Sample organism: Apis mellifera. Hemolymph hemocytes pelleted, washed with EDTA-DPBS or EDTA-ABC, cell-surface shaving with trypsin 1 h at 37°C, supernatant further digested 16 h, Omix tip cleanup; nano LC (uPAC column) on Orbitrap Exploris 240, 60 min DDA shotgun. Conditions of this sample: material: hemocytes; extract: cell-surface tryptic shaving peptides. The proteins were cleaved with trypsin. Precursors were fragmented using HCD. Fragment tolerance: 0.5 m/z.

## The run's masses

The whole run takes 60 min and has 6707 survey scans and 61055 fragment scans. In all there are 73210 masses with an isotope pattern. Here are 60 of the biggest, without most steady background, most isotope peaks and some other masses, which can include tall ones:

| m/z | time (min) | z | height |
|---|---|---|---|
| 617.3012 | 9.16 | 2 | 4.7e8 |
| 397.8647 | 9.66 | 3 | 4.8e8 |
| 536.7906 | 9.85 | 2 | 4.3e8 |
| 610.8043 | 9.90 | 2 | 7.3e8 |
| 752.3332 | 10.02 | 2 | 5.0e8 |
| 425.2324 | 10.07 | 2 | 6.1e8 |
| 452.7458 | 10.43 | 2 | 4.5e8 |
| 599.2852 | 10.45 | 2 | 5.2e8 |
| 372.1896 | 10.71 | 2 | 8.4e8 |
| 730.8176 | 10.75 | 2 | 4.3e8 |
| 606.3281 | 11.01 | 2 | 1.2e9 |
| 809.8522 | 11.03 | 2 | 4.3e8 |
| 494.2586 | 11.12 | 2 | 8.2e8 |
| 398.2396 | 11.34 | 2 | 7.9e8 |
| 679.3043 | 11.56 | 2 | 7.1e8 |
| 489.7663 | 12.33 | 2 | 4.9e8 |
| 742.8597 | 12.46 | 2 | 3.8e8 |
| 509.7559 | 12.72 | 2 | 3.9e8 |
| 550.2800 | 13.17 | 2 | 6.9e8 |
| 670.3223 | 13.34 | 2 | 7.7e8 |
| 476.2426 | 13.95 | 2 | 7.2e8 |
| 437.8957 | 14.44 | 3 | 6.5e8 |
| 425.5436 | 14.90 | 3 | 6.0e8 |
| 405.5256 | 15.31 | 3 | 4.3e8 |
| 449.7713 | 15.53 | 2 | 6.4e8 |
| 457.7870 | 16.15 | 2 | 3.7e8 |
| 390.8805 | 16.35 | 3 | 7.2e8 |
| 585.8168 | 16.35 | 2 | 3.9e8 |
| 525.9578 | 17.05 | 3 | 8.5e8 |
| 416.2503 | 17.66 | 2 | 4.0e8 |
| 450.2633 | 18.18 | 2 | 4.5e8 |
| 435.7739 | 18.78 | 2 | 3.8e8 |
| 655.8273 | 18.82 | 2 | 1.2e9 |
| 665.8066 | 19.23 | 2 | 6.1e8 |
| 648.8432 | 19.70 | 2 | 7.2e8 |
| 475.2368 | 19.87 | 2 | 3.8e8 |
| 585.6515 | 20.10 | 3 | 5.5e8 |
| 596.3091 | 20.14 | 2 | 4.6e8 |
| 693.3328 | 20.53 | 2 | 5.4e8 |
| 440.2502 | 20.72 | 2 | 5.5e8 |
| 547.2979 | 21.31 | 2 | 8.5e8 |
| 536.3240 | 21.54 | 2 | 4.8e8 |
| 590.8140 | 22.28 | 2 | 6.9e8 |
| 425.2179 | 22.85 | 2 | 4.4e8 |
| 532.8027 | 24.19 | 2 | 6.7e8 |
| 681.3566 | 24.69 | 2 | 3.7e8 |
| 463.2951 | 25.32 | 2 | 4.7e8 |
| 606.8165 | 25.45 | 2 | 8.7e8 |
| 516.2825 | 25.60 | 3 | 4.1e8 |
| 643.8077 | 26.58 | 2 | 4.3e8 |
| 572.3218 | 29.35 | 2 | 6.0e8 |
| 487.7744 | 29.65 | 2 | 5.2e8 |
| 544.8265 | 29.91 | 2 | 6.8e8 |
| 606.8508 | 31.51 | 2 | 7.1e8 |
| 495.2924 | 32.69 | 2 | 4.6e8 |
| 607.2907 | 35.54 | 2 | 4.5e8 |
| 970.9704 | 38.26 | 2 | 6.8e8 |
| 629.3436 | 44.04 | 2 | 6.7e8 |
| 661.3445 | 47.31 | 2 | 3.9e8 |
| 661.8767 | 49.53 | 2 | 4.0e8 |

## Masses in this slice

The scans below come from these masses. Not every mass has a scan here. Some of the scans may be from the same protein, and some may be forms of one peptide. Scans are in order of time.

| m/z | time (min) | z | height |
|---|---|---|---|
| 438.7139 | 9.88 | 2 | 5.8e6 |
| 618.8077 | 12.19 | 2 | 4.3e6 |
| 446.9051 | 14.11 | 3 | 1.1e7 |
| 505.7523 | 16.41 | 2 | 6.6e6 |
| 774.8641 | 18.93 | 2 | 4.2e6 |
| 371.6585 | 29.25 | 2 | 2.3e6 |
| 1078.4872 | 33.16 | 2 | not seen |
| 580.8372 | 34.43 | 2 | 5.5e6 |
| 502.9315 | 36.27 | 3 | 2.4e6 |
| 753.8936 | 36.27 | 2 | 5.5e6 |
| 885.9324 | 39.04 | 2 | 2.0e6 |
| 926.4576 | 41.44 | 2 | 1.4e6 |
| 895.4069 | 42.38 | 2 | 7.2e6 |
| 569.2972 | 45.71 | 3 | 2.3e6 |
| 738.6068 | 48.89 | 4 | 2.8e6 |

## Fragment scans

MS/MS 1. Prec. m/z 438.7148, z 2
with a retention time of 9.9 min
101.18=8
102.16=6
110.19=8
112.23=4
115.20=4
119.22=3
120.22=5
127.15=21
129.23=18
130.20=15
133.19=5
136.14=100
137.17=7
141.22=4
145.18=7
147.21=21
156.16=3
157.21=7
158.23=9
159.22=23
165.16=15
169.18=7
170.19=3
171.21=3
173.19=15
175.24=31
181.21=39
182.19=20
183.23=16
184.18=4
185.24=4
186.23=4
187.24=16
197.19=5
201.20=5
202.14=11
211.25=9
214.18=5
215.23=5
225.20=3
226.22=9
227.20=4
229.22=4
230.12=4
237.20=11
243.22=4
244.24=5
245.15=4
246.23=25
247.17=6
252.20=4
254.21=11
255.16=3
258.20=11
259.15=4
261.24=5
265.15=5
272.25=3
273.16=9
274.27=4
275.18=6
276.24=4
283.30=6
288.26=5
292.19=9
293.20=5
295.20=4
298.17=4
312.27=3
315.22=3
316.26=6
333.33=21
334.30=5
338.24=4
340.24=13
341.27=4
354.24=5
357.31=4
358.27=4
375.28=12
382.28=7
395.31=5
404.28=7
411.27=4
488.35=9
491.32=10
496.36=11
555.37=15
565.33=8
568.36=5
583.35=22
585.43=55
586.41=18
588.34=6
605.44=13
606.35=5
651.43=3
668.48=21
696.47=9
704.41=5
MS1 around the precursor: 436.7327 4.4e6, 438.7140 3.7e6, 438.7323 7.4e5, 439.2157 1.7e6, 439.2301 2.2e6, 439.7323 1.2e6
Matched peaks: nothing assigned
Assignment: unassigned

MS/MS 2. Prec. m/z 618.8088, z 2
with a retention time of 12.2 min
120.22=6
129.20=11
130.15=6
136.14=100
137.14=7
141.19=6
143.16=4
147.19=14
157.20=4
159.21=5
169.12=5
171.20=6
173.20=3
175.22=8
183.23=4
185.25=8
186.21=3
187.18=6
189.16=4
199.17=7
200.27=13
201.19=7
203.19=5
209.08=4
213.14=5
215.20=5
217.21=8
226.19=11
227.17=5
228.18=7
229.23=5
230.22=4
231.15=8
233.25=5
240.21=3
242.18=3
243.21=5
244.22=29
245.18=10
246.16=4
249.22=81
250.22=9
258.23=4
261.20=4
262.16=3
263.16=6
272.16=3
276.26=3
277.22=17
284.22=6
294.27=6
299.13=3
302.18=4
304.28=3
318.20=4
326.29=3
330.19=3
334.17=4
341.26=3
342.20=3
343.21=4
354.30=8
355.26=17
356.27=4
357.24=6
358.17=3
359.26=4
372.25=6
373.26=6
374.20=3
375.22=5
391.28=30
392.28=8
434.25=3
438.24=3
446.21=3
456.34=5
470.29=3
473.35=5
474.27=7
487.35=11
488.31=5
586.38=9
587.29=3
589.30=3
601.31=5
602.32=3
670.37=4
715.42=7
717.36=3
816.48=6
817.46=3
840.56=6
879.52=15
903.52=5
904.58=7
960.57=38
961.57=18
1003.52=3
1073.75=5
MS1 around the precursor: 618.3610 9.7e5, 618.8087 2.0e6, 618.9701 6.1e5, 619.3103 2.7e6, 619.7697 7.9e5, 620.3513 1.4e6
Matched peaks:
| m/z | ion |
|---|---|
| 129.20 | y1-H2O+ |
| 147.19 | y1+ |
| 226.19 | y2-H2O+ |
| 244.22 | y2+ |
| 249.22 | a2+ |
| 277.22 | b2+ |
| 334.17 | b3+ |
| 354.30 | y3-H2O+ |
| 355.26 | y3-NH3+ |
| 356.27 | y3-NH3+ isotope |
| 372.25 | y3+ |
| 470.29 | y4-NH3+ |
| 487.35 | y4+ |
| 488.31 | y4+ isotope |
| 586.38 | y5+ |
| 587.29 | y5+ isotope |
| 715.42 | y6+ |
| 816.48 | y7+ |
| 817.46 | y7+ isotope |
| 903.52 | y8+ |
| 960.57 | y9+ |
| 961.57 | y9+ isotope |
Assignment: YLGSTEVDQPK (99%)
Protein: PTB domain-containing engulfment adapter protein 1 (408480, A0A7M7R2H6)

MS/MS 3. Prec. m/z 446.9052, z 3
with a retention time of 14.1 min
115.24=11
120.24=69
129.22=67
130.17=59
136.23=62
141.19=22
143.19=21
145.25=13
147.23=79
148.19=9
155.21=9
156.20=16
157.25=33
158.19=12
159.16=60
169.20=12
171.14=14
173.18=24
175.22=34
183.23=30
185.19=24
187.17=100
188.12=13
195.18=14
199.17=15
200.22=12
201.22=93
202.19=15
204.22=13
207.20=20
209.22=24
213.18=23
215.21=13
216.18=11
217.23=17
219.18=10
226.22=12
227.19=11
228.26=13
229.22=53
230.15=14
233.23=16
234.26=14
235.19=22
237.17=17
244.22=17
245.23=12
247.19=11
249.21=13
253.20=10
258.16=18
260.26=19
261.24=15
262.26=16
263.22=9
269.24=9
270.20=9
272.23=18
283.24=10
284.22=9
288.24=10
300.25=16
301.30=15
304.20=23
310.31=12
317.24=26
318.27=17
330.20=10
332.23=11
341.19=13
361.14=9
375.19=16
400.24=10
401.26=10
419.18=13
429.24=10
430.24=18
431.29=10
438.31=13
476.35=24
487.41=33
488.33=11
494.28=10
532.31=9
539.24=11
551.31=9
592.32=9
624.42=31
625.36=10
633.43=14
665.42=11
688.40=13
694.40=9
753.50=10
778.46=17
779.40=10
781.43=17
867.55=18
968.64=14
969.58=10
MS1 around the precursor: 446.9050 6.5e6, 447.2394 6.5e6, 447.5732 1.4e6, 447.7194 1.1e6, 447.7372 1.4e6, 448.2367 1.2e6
Matched peaks:
| m/z | ion |
|---|---|
| 129.22 | y1-H2O+ |
| 147.23 | y1+ |
| 159.16 | y3++ |
| 201.22 | a2+ |
| 229.22 | b2+ |
| 260.26 | y2+ |
| 272.23 | a3+ |
| 300.25 | b3+ |
| 317.24 | y3+ |
| 487.41 | y5+ |
| 488.33 | y5+ isotope |
| 624.42 | y6+ |
| 625.36 | y6+ isotope |
| 753.50 | y7+ |
| 867.55 | y8+ |
| 968.64 | y9+ |
| 969.58 | y9+ isotope |
Assignment: IDAATNEHGIGLK (99%)
Protein: Large ribosomal subunit protein bL20m (409951, A0A7M7R5W8)

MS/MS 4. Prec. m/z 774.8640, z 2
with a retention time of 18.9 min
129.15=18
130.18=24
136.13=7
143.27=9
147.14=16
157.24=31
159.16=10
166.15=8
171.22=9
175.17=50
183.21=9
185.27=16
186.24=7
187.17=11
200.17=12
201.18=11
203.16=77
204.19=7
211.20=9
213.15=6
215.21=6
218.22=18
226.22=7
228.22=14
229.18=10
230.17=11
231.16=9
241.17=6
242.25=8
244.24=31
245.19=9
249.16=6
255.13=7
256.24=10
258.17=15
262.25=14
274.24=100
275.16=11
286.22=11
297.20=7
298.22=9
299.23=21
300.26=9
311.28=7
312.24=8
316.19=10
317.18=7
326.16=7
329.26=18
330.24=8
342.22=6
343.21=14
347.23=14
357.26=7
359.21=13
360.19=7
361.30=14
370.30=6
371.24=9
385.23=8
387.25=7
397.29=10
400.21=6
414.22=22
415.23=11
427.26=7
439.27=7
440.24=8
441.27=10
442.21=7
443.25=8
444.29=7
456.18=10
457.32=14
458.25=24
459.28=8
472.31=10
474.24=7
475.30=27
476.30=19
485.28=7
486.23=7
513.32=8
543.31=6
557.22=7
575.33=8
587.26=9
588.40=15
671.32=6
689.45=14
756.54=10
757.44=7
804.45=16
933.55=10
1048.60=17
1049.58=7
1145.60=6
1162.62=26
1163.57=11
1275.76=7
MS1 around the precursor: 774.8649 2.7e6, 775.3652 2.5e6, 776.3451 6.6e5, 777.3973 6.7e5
Matched peaks:
| m/z | ion |
|---|---|
| 129.15 | y1-H2O+ |
| 130.18 | y1-NH3+ |
| 147.14 | y1+ |
| 175.17 | a2+ |
| 200.17 | y2-H2O+ |
| 203.16 | b2+ |
| 218.22 | y2+ |
| 256.24 | b3-H2O+ |
| 274.24 | b3+ |
| 329.26 | y3-H2O+ |
| 347.23 | y3+ |
| 359.21 | a4+ |
| 387.25 | b4+ |
| 457.32 | y4-H2O+ |
| 458.25 | y4-NH3+ or y8-H2O++ |
| 475.30 | y4+ |
| 588.40 | y5+ |
| 689.45 | y6+ |
| 804.45 | y7+ |
| 933.55 | y8+ |
| 1048.60 | y9+ |
| 1049.58 | y9+ isotope |
| 1145.60 | y10-NH3+ |
| 1162.62 | y10+ |
| 1163.57 | y10+ isotope |
| 1275.76 | y11+ |
Assignment: MAALNDEDTIQEAK (99%)
Protein: Aminopeptidase (410769, A0A7M7R8B2)

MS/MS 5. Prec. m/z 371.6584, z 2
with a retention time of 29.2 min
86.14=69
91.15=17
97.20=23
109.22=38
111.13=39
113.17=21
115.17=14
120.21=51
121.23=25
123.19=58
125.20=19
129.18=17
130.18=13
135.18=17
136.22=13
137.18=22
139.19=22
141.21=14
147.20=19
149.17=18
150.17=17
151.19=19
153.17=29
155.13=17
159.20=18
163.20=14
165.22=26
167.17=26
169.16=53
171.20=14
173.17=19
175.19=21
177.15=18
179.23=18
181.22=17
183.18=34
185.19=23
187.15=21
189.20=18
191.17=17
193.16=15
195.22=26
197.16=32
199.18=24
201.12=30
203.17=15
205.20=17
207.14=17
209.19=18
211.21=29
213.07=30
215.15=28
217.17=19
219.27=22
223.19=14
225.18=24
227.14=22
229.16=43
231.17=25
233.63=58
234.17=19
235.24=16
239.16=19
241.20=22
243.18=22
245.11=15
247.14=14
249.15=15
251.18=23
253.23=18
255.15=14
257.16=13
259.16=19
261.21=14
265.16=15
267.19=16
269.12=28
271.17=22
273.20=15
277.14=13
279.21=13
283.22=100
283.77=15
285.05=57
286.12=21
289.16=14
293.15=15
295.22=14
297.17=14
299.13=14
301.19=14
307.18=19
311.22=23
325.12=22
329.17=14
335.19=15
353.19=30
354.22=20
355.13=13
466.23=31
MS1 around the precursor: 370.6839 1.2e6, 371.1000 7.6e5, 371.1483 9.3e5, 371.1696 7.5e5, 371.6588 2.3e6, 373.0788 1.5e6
Matched peaks: nothing assigned
Assignment: not identified

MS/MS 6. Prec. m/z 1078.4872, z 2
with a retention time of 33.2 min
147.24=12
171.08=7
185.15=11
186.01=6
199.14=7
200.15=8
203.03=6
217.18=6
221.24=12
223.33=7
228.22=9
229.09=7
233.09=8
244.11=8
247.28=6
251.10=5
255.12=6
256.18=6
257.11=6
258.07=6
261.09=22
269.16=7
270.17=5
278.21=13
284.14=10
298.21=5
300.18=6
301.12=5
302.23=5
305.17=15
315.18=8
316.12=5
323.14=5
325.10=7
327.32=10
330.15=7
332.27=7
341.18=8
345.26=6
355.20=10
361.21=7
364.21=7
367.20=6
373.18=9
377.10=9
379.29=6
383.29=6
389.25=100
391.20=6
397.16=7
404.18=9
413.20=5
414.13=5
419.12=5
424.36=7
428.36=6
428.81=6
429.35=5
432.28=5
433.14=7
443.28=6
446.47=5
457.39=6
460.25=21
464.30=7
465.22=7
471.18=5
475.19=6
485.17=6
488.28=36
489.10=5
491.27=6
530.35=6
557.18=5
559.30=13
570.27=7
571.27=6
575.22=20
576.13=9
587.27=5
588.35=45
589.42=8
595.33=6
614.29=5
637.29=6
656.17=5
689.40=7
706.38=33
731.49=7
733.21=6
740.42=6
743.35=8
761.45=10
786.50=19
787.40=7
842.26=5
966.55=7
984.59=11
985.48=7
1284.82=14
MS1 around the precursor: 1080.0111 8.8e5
Matched peaks:
| m/z | ion |
|---|---|
| 147.24 | y1+ |
| 221.24 | a2+ |
| 305.17 | y3+ |
| 364.21 | b3+ |
| 404.18 | y4+ |
| 491.27 | y5+ |
| 575.22 | b5-H2O+ |
| 588.35 | y6+ |
| 589.42 | y6+ isotope |
| 689.40 | y7+ |
| 740.42 | b6+ |
| 786.50 | y8+ |
| 787.40 | y8+ isotope |
| 966.55 | y10-H2O+ |
| 984.59 | y10+ |
| 985.48 | y10+ isotope |
| 1284.82 | y13+ |
Assignment: TFDDNFMGNEPTPTPSVGTK picked at isotope +1 (98%)
Protein: PTB domain-containing engulfment adapter protein 1 (408480, A0A7M7R2H6)

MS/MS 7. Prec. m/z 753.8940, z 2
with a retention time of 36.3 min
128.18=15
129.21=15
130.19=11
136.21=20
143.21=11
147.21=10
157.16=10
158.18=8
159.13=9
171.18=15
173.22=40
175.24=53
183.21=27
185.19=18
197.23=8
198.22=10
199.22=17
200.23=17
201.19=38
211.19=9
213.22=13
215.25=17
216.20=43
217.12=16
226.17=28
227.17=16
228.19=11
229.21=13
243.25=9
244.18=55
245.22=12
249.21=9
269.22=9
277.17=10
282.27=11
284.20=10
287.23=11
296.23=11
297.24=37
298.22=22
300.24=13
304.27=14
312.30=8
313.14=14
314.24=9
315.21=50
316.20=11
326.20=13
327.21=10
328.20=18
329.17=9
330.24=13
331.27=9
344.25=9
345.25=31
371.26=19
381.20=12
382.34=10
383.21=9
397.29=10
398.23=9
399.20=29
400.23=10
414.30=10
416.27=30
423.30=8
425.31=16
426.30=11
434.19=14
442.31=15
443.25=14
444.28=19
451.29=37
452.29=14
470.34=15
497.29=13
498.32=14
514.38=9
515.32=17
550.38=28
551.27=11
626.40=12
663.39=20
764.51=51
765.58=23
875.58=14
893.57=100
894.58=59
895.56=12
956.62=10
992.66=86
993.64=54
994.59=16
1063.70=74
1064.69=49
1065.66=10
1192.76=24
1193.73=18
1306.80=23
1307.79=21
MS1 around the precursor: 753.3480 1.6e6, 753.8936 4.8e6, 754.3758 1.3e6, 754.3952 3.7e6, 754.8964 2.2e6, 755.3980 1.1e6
Matched peaks:
| m/z | ion |
|---|---|
| 157.16 | y1-H2O+ |
| 173.22 | a2+ |
| 175.24 | y1+ |
| 183.21 | b2-H2O+ |
| 201.19 | b2+ |
| 287.23 | a3+ or y2-NH3+ |
| 297.24 | b3-H2O+ |
| 304.27 | y2+ |
| 315.21 | b3+ |
| 416.27 | a4+ |
| 444.28 | b4+ |
| 451.29 | y3+ |
| 452.29 | y3+ isotope |
| 497.29 | b5-H2O+ |
| 498.32 | b5-NH3+ |
| 515.32 | b5+ |
| 550.38 | y4+ |
| 551.27 | y4+ isotope |
| 663.39 | y5+ |
| 764.51 | y6+ |
| 765.58 | y6+ isotope |
| 875.58 | y7-H2O+ |
| 893.57 | y7+ |
| 894.58 | y7+ isotope |
| 992.66 | y8+ |
| 993.64 | y8+ isotope |
| 1063.70 | y9+ |
| 1064.69 | y9+ isotope |
| 1192.76 | y10+ |
| 1193.73 | y10+ isotope |
| 1306.80 | y11+ |
| 1307.79 | y11+ isotope |
Assignment: VTNEAVETLVFER (99%)
Protein: Aminopeptidase (410769, A0A7M7R8B2)

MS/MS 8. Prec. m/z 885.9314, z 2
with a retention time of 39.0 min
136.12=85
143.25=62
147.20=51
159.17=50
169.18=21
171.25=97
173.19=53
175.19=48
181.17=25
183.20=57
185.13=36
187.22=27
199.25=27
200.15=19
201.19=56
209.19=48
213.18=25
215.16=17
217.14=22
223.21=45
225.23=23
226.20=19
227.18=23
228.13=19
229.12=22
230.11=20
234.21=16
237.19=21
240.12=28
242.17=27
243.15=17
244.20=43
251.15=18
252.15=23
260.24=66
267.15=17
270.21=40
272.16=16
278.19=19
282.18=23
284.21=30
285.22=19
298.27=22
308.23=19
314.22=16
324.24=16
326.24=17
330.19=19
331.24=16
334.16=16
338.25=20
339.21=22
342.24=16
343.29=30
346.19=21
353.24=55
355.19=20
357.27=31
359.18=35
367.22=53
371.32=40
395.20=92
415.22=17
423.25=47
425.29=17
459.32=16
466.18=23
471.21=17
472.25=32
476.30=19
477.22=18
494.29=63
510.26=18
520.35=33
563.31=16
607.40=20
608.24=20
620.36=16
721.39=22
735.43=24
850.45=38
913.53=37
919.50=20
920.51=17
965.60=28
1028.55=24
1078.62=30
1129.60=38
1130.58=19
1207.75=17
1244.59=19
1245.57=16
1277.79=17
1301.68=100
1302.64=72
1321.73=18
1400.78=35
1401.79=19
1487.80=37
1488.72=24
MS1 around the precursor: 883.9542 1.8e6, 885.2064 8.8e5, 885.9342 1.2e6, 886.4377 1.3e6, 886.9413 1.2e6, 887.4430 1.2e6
Matched peaks:
| m/z | ion |
|---|---|
| 136.12 | immonium Y |
| 143.25 | a2+ |
| 171.25 | b2+ |
| 175.19 | y1+ |
| 270.21 | y2-H2O+ |
| 284.21 | b3+ |
| 343.29 | a4+ |
| 353.24 | b4-H2O+ |
| 371.32 | b4+ |
| 520.35 | y4+ |
| 850.45 | y15++ |
| 913.53 | y7+ |
| 1028.55 | y8+ |
| 1129.60 | y9+ |
| 1130.58 | y9+ isotope |
| 1244.59 | y10+ |
| 1245.57 | y10+ isotope |
| 1301.68 | y11+ |
| 1302.64 | y11+ isotope |
| 1400.78 | y12+ |
| 1401.79 | y12+ isotope |
| 1487.80 | y13+ |
| 1488.72 | y13+ isotope |
Assignment: AVLSVGDTDTYETMLR (99%)
Protein: Aminopeptidase (410769, A0A7M7R8B2)

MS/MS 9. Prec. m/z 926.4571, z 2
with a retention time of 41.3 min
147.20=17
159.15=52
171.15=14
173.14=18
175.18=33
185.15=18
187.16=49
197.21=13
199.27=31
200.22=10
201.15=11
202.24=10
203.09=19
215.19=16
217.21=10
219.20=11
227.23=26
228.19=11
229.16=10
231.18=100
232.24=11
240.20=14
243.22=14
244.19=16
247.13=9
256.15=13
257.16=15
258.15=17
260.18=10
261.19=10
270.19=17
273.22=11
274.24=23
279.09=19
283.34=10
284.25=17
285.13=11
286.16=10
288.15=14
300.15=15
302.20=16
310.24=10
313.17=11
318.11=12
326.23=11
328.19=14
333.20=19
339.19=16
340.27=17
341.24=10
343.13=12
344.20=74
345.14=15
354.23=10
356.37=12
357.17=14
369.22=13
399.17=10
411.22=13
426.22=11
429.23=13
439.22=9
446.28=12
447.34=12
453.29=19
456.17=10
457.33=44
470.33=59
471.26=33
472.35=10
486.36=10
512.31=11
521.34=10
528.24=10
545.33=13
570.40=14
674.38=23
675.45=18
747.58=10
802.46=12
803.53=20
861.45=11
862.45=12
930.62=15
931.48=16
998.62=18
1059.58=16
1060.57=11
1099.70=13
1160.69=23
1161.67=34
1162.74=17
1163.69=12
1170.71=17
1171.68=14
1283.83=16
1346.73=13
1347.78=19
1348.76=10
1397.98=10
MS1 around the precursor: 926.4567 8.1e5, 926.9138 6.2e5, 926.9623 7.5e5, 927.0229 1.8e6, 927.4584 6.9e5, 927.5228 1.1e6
Matched peaks:
| m/z | ion |
|---|---|
| 175.18 | y1+ |
| 187.16 | b2+ |
| 257.16 | y2-NH3+ |
| 274.24 | y2+ |
| 300.15 | b3-H2O+ |
| 318.11 | b3+ |
| 453.29 | y4-NH3+ |
| 470.33 | y4+ |
| 674.38 | b6-H2O+ or y6+ |
| 802.46 | y7+ |
| 930.62 | y8+ |
| 1059.58 | y9+ |
| 1060.57 | y9+ isotope |
| 1160.69 | y10+ |
| 1346.73 | y11+ |
Assignment: SVMSTWTEQQGFPVVR (99%)
Protein: Aminopeptidase (410769, A0A7M7R8B2)

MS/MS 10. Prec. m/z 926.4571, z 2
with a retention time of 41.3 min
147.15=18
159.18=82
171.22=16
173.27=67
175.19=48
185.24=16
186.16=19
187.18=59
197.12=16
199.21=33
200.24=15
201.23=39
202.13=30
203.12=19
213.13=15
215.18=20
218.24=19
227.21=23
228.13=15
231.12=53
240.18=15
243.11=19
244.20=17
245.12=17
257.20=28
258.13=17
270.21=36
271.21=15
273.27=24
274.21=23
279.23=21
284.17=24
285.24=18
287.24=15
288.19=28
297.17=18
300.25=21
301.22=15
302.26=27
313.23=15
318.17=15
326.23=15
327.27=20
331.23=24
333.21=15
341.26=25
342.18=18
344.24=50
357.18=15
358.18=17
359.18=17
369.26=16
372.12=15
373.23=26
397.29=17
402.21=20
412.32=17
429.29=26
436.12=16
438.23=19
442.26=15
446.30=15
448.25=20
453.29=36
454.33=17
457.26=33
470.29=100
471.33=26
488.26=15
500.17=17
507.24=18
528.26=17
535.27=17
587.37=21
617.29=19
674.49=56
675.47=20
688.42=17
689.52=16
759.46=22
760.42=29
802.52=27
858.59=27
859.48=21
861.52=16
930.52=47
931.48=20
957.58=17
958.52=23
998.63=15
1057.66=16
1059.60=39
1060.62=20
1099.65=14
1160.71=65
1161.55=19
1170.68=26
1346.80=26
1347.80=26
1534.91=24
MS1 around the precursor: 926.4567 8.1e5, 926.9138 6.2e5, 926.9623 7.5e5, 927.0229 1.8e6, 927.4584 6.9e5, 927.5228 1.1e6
The same precursor as scan 9 and at about the same time. Shared peaks include that scan's y1+, y2+, y4+, y7+, y8+, y9+, y10+ and y11+.
Matched peaks:
| m/z | ion |
|---|---|
| 175.19 | y1+ |
| 187.18 | b2+ |
| 257.20 | y2-NH3+ |
| 274.21 | y2+ |
| 300.25 | b3-H2O+ |
| 318.17 | b3+ |
| 373.23 | y3+ |
| 453.29 | y4-NH3+ |
| 470.29 | y4+ |
| 471.33 | y4+ isotope |
| 488.26 | b5-H2O+ |
| 617.29 | y5+ |
| 674.49 | y6+ |
| 675.47 | y6+ isotope |
| 802.52 | y7+ |
| 930.52 | y8+ |
| 931.48 | y8+ isotope |
| 1059.60 | y9+ |
| 1060.62 | y9+ isotope |
| 1160.71 | y10+ |
| 1346.80 | y11+ |
| 1347.80 | y11+ isotope |
| 1534.91 | y13+ |
Assignment: SVMSTWTEQQGFPVVR (99%)
Protein: Aminopeptidase (410769, A0A7M7R8B2)

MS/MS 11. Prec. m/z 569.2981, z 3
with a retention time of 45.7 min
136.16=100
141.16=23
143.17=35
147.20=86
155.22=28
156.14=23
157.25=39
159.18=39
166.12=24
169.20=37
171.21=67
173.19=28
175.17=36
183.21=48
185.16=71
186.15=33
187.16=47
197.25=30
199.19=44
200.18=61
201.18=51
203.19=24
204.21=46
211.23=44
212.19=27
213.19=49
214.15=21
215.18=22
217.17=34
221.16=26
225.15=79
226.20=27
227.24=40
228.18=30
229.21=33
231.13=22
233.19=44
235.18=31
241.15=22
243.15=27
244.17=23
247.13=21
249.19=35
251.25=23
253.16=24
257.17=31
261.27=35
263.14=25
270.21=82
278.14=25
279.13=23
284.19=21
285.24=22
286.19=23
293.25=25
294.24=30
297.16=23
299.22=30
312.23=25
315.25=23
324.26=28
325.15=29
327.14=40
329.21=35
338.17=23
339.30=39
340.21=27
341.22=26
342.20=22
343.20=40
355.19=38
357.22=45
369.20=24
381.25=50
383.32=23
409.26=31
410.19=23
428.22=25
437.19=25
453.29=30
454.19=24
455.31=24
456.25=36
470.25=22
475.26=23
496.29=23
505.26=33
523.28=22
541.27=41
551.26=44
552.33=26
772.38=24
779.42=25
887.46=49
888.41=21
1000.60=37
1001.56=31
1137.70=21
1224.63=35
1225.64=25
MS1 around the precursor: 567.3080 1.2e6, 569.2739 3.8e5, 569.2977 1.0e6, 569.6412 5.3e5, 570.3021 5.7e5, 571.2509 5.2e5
Matched peaks:
| m/z | ion |
|---|---|
| 143.17 | a2+ |
| 147.20 | y1+ |
| 171.21 | b2+ |
| 270.21 | b3+ |
| 294.24 | y2+ |
| 381.25 | y3+ |
| 383.32 | b4+ |
| 409.26 | y10+++ |
| 496.29 | y4+ |
| 541.27 | b10++ |
| 772.38 | y6+ |
| 887.46 | y7+ |
| 888.41 | y7+ isotope |
| 1000.60 | y8+ |
| 1137.70 | y9+ |
| 1224.63 | y10+ |
| 1225.64 | y10+ isotope |
Assignment: IGVLVSHLDFEDSFK (90%)
Protein: Aminopeptidase (410769, A0A7M7R8B2)

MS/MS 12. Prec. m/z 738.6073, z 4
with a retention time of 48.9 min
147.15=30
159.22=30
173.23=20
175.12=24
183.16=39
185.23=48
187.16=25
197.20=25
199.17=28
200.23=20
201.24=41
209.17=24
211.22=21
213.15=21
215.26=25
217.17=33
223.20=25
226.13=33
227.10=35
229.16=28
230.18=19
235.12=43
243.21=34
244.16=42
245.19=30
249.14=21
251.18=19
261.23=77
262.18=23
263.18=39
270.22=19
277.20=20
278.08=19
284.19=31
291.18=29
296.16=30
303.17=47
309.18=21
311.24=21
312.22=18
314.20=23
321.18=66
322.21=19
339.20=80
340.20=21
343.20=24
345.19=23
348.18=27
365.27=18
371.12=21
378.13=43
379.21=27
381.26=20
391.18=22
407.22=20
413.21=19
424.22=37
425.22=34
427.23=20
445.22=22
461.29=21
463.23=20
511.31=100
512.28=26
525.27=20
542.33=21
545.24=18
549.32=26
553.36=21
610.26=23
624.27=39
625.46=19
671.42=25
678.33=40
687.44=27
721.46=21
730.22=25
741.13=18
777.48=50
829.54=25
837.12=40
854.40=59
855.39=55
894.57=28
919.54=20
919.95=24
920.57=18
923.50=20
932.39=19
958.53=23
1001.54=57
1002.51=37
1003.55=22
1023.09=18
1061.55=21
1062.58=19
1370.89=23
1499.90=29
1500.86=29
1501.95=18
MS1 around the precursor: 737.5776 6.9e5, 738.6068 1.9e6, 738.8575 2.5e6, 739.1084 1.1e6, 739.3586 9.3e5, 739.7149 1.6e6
Matched peaks:
| m/z | ion |
|---|---|
| 147.15 | y1+ |
| 243.21 | y2-H2O+ |
| 244.16 | y2-NH3+ |
| 261.23 | y2+ |
| 311.24 | a3+ |
| 321.18 | b3-H2O+ |
| 339.20 | b3+ |
| 407.22 | y3-NH3+ |
| 424.22 | y3+ |
| 511.31 | y4+ |
| 512.28 | y4+ isotope |
| 549.32 | b5+ |
| 624.27 | y5+ |
| 625.46 | y5+ isotope |
| 678.33 | b6+ |
| 741.13 | b14++ |
| 777.48 | b7+ |
| 854.40 | y7+ |
| 919.54 | b17++ |
| 1001.54 | y8+ |
| 1002.51 | y8+ isotope |
Assignment: NSHPIEVPVGHPSEIDEIFDDISYNK (99%)
Protein: Aminopeptidase (410769, A0A7M7R8B2)

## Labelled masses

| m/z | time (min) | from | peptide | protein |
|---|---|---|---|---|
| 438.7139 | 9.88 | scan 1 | unknown | - |
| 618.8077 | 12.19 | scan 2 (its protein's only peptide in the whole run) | YLGSTEVDQPK | PTB domain-containing engulfment adapter protein 1 (A0A7M7R2H6) (rests on one peptide) |
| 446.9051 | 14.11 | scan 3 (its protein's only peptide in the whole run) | IDAATNEHGIGLK | Large ribosomal subunit protein bL20m (A0A7M7R5W8) (rests on one peptide) |
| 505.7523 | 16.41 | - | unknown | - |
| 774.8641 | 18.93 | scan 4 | MAALNDEDTIQEAK | Aminopeptidase (A0A7M7R8B2) |
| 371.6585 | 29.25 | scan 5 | unknown | - |
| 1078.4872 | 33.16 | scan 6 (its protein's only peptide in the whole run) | TFDDNFMGNEPTPTPSVGTK picked at isotope +1 | PTB domain-containing engulfment adapter protein 1 (A0A7M7R2H6) (rests on one peptide) |
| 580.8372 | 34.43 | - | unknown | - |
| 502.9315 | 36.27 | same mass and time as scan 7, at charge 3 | VTNEAVETLVFER | Aminopeptidase (A0A7M7R8B2) |
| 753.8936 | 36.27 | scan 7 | VTNEAVETLVFER | Aminopeptidase (A0A7M7R8B2) |
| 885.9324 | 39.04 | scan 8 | AVLSVGDTDTYETMLR | Aminopeptidase (A0A7M7R8B2) |
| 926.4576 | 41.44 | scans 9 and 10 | SVMSTWTEQQGFPVVR | Aminopeptidase (A0A7M7R8B2) |
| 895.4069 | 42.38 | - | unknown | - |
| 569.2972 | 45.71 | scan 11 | IGVLVSHLDFEDSFK | Aminopeptidase (A0A7M7R8B2) |
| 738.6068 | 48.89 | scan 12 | NSHPIEVPVGHPSEIDEIFDDISYNK | Aminopeptidase (A0A7M7R8B2) |

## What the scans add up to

- Scans 2 and 6: 2 peptides of PTB domain-containing engulfment adapter protein 1 (408480, A0A7M7R2H6). These scans cover residues 47-57 and 281-300 of its 459 residues.
- Scans 4, 7, 8, 9, 10, 11 and 12: 6 peptides of Aminopeptidase (410769, A0A7M7R8B2). These scans cover residues 181-193, 371-396, 448-463, 617-631, 668-681 and 705-720 of its 867 residues.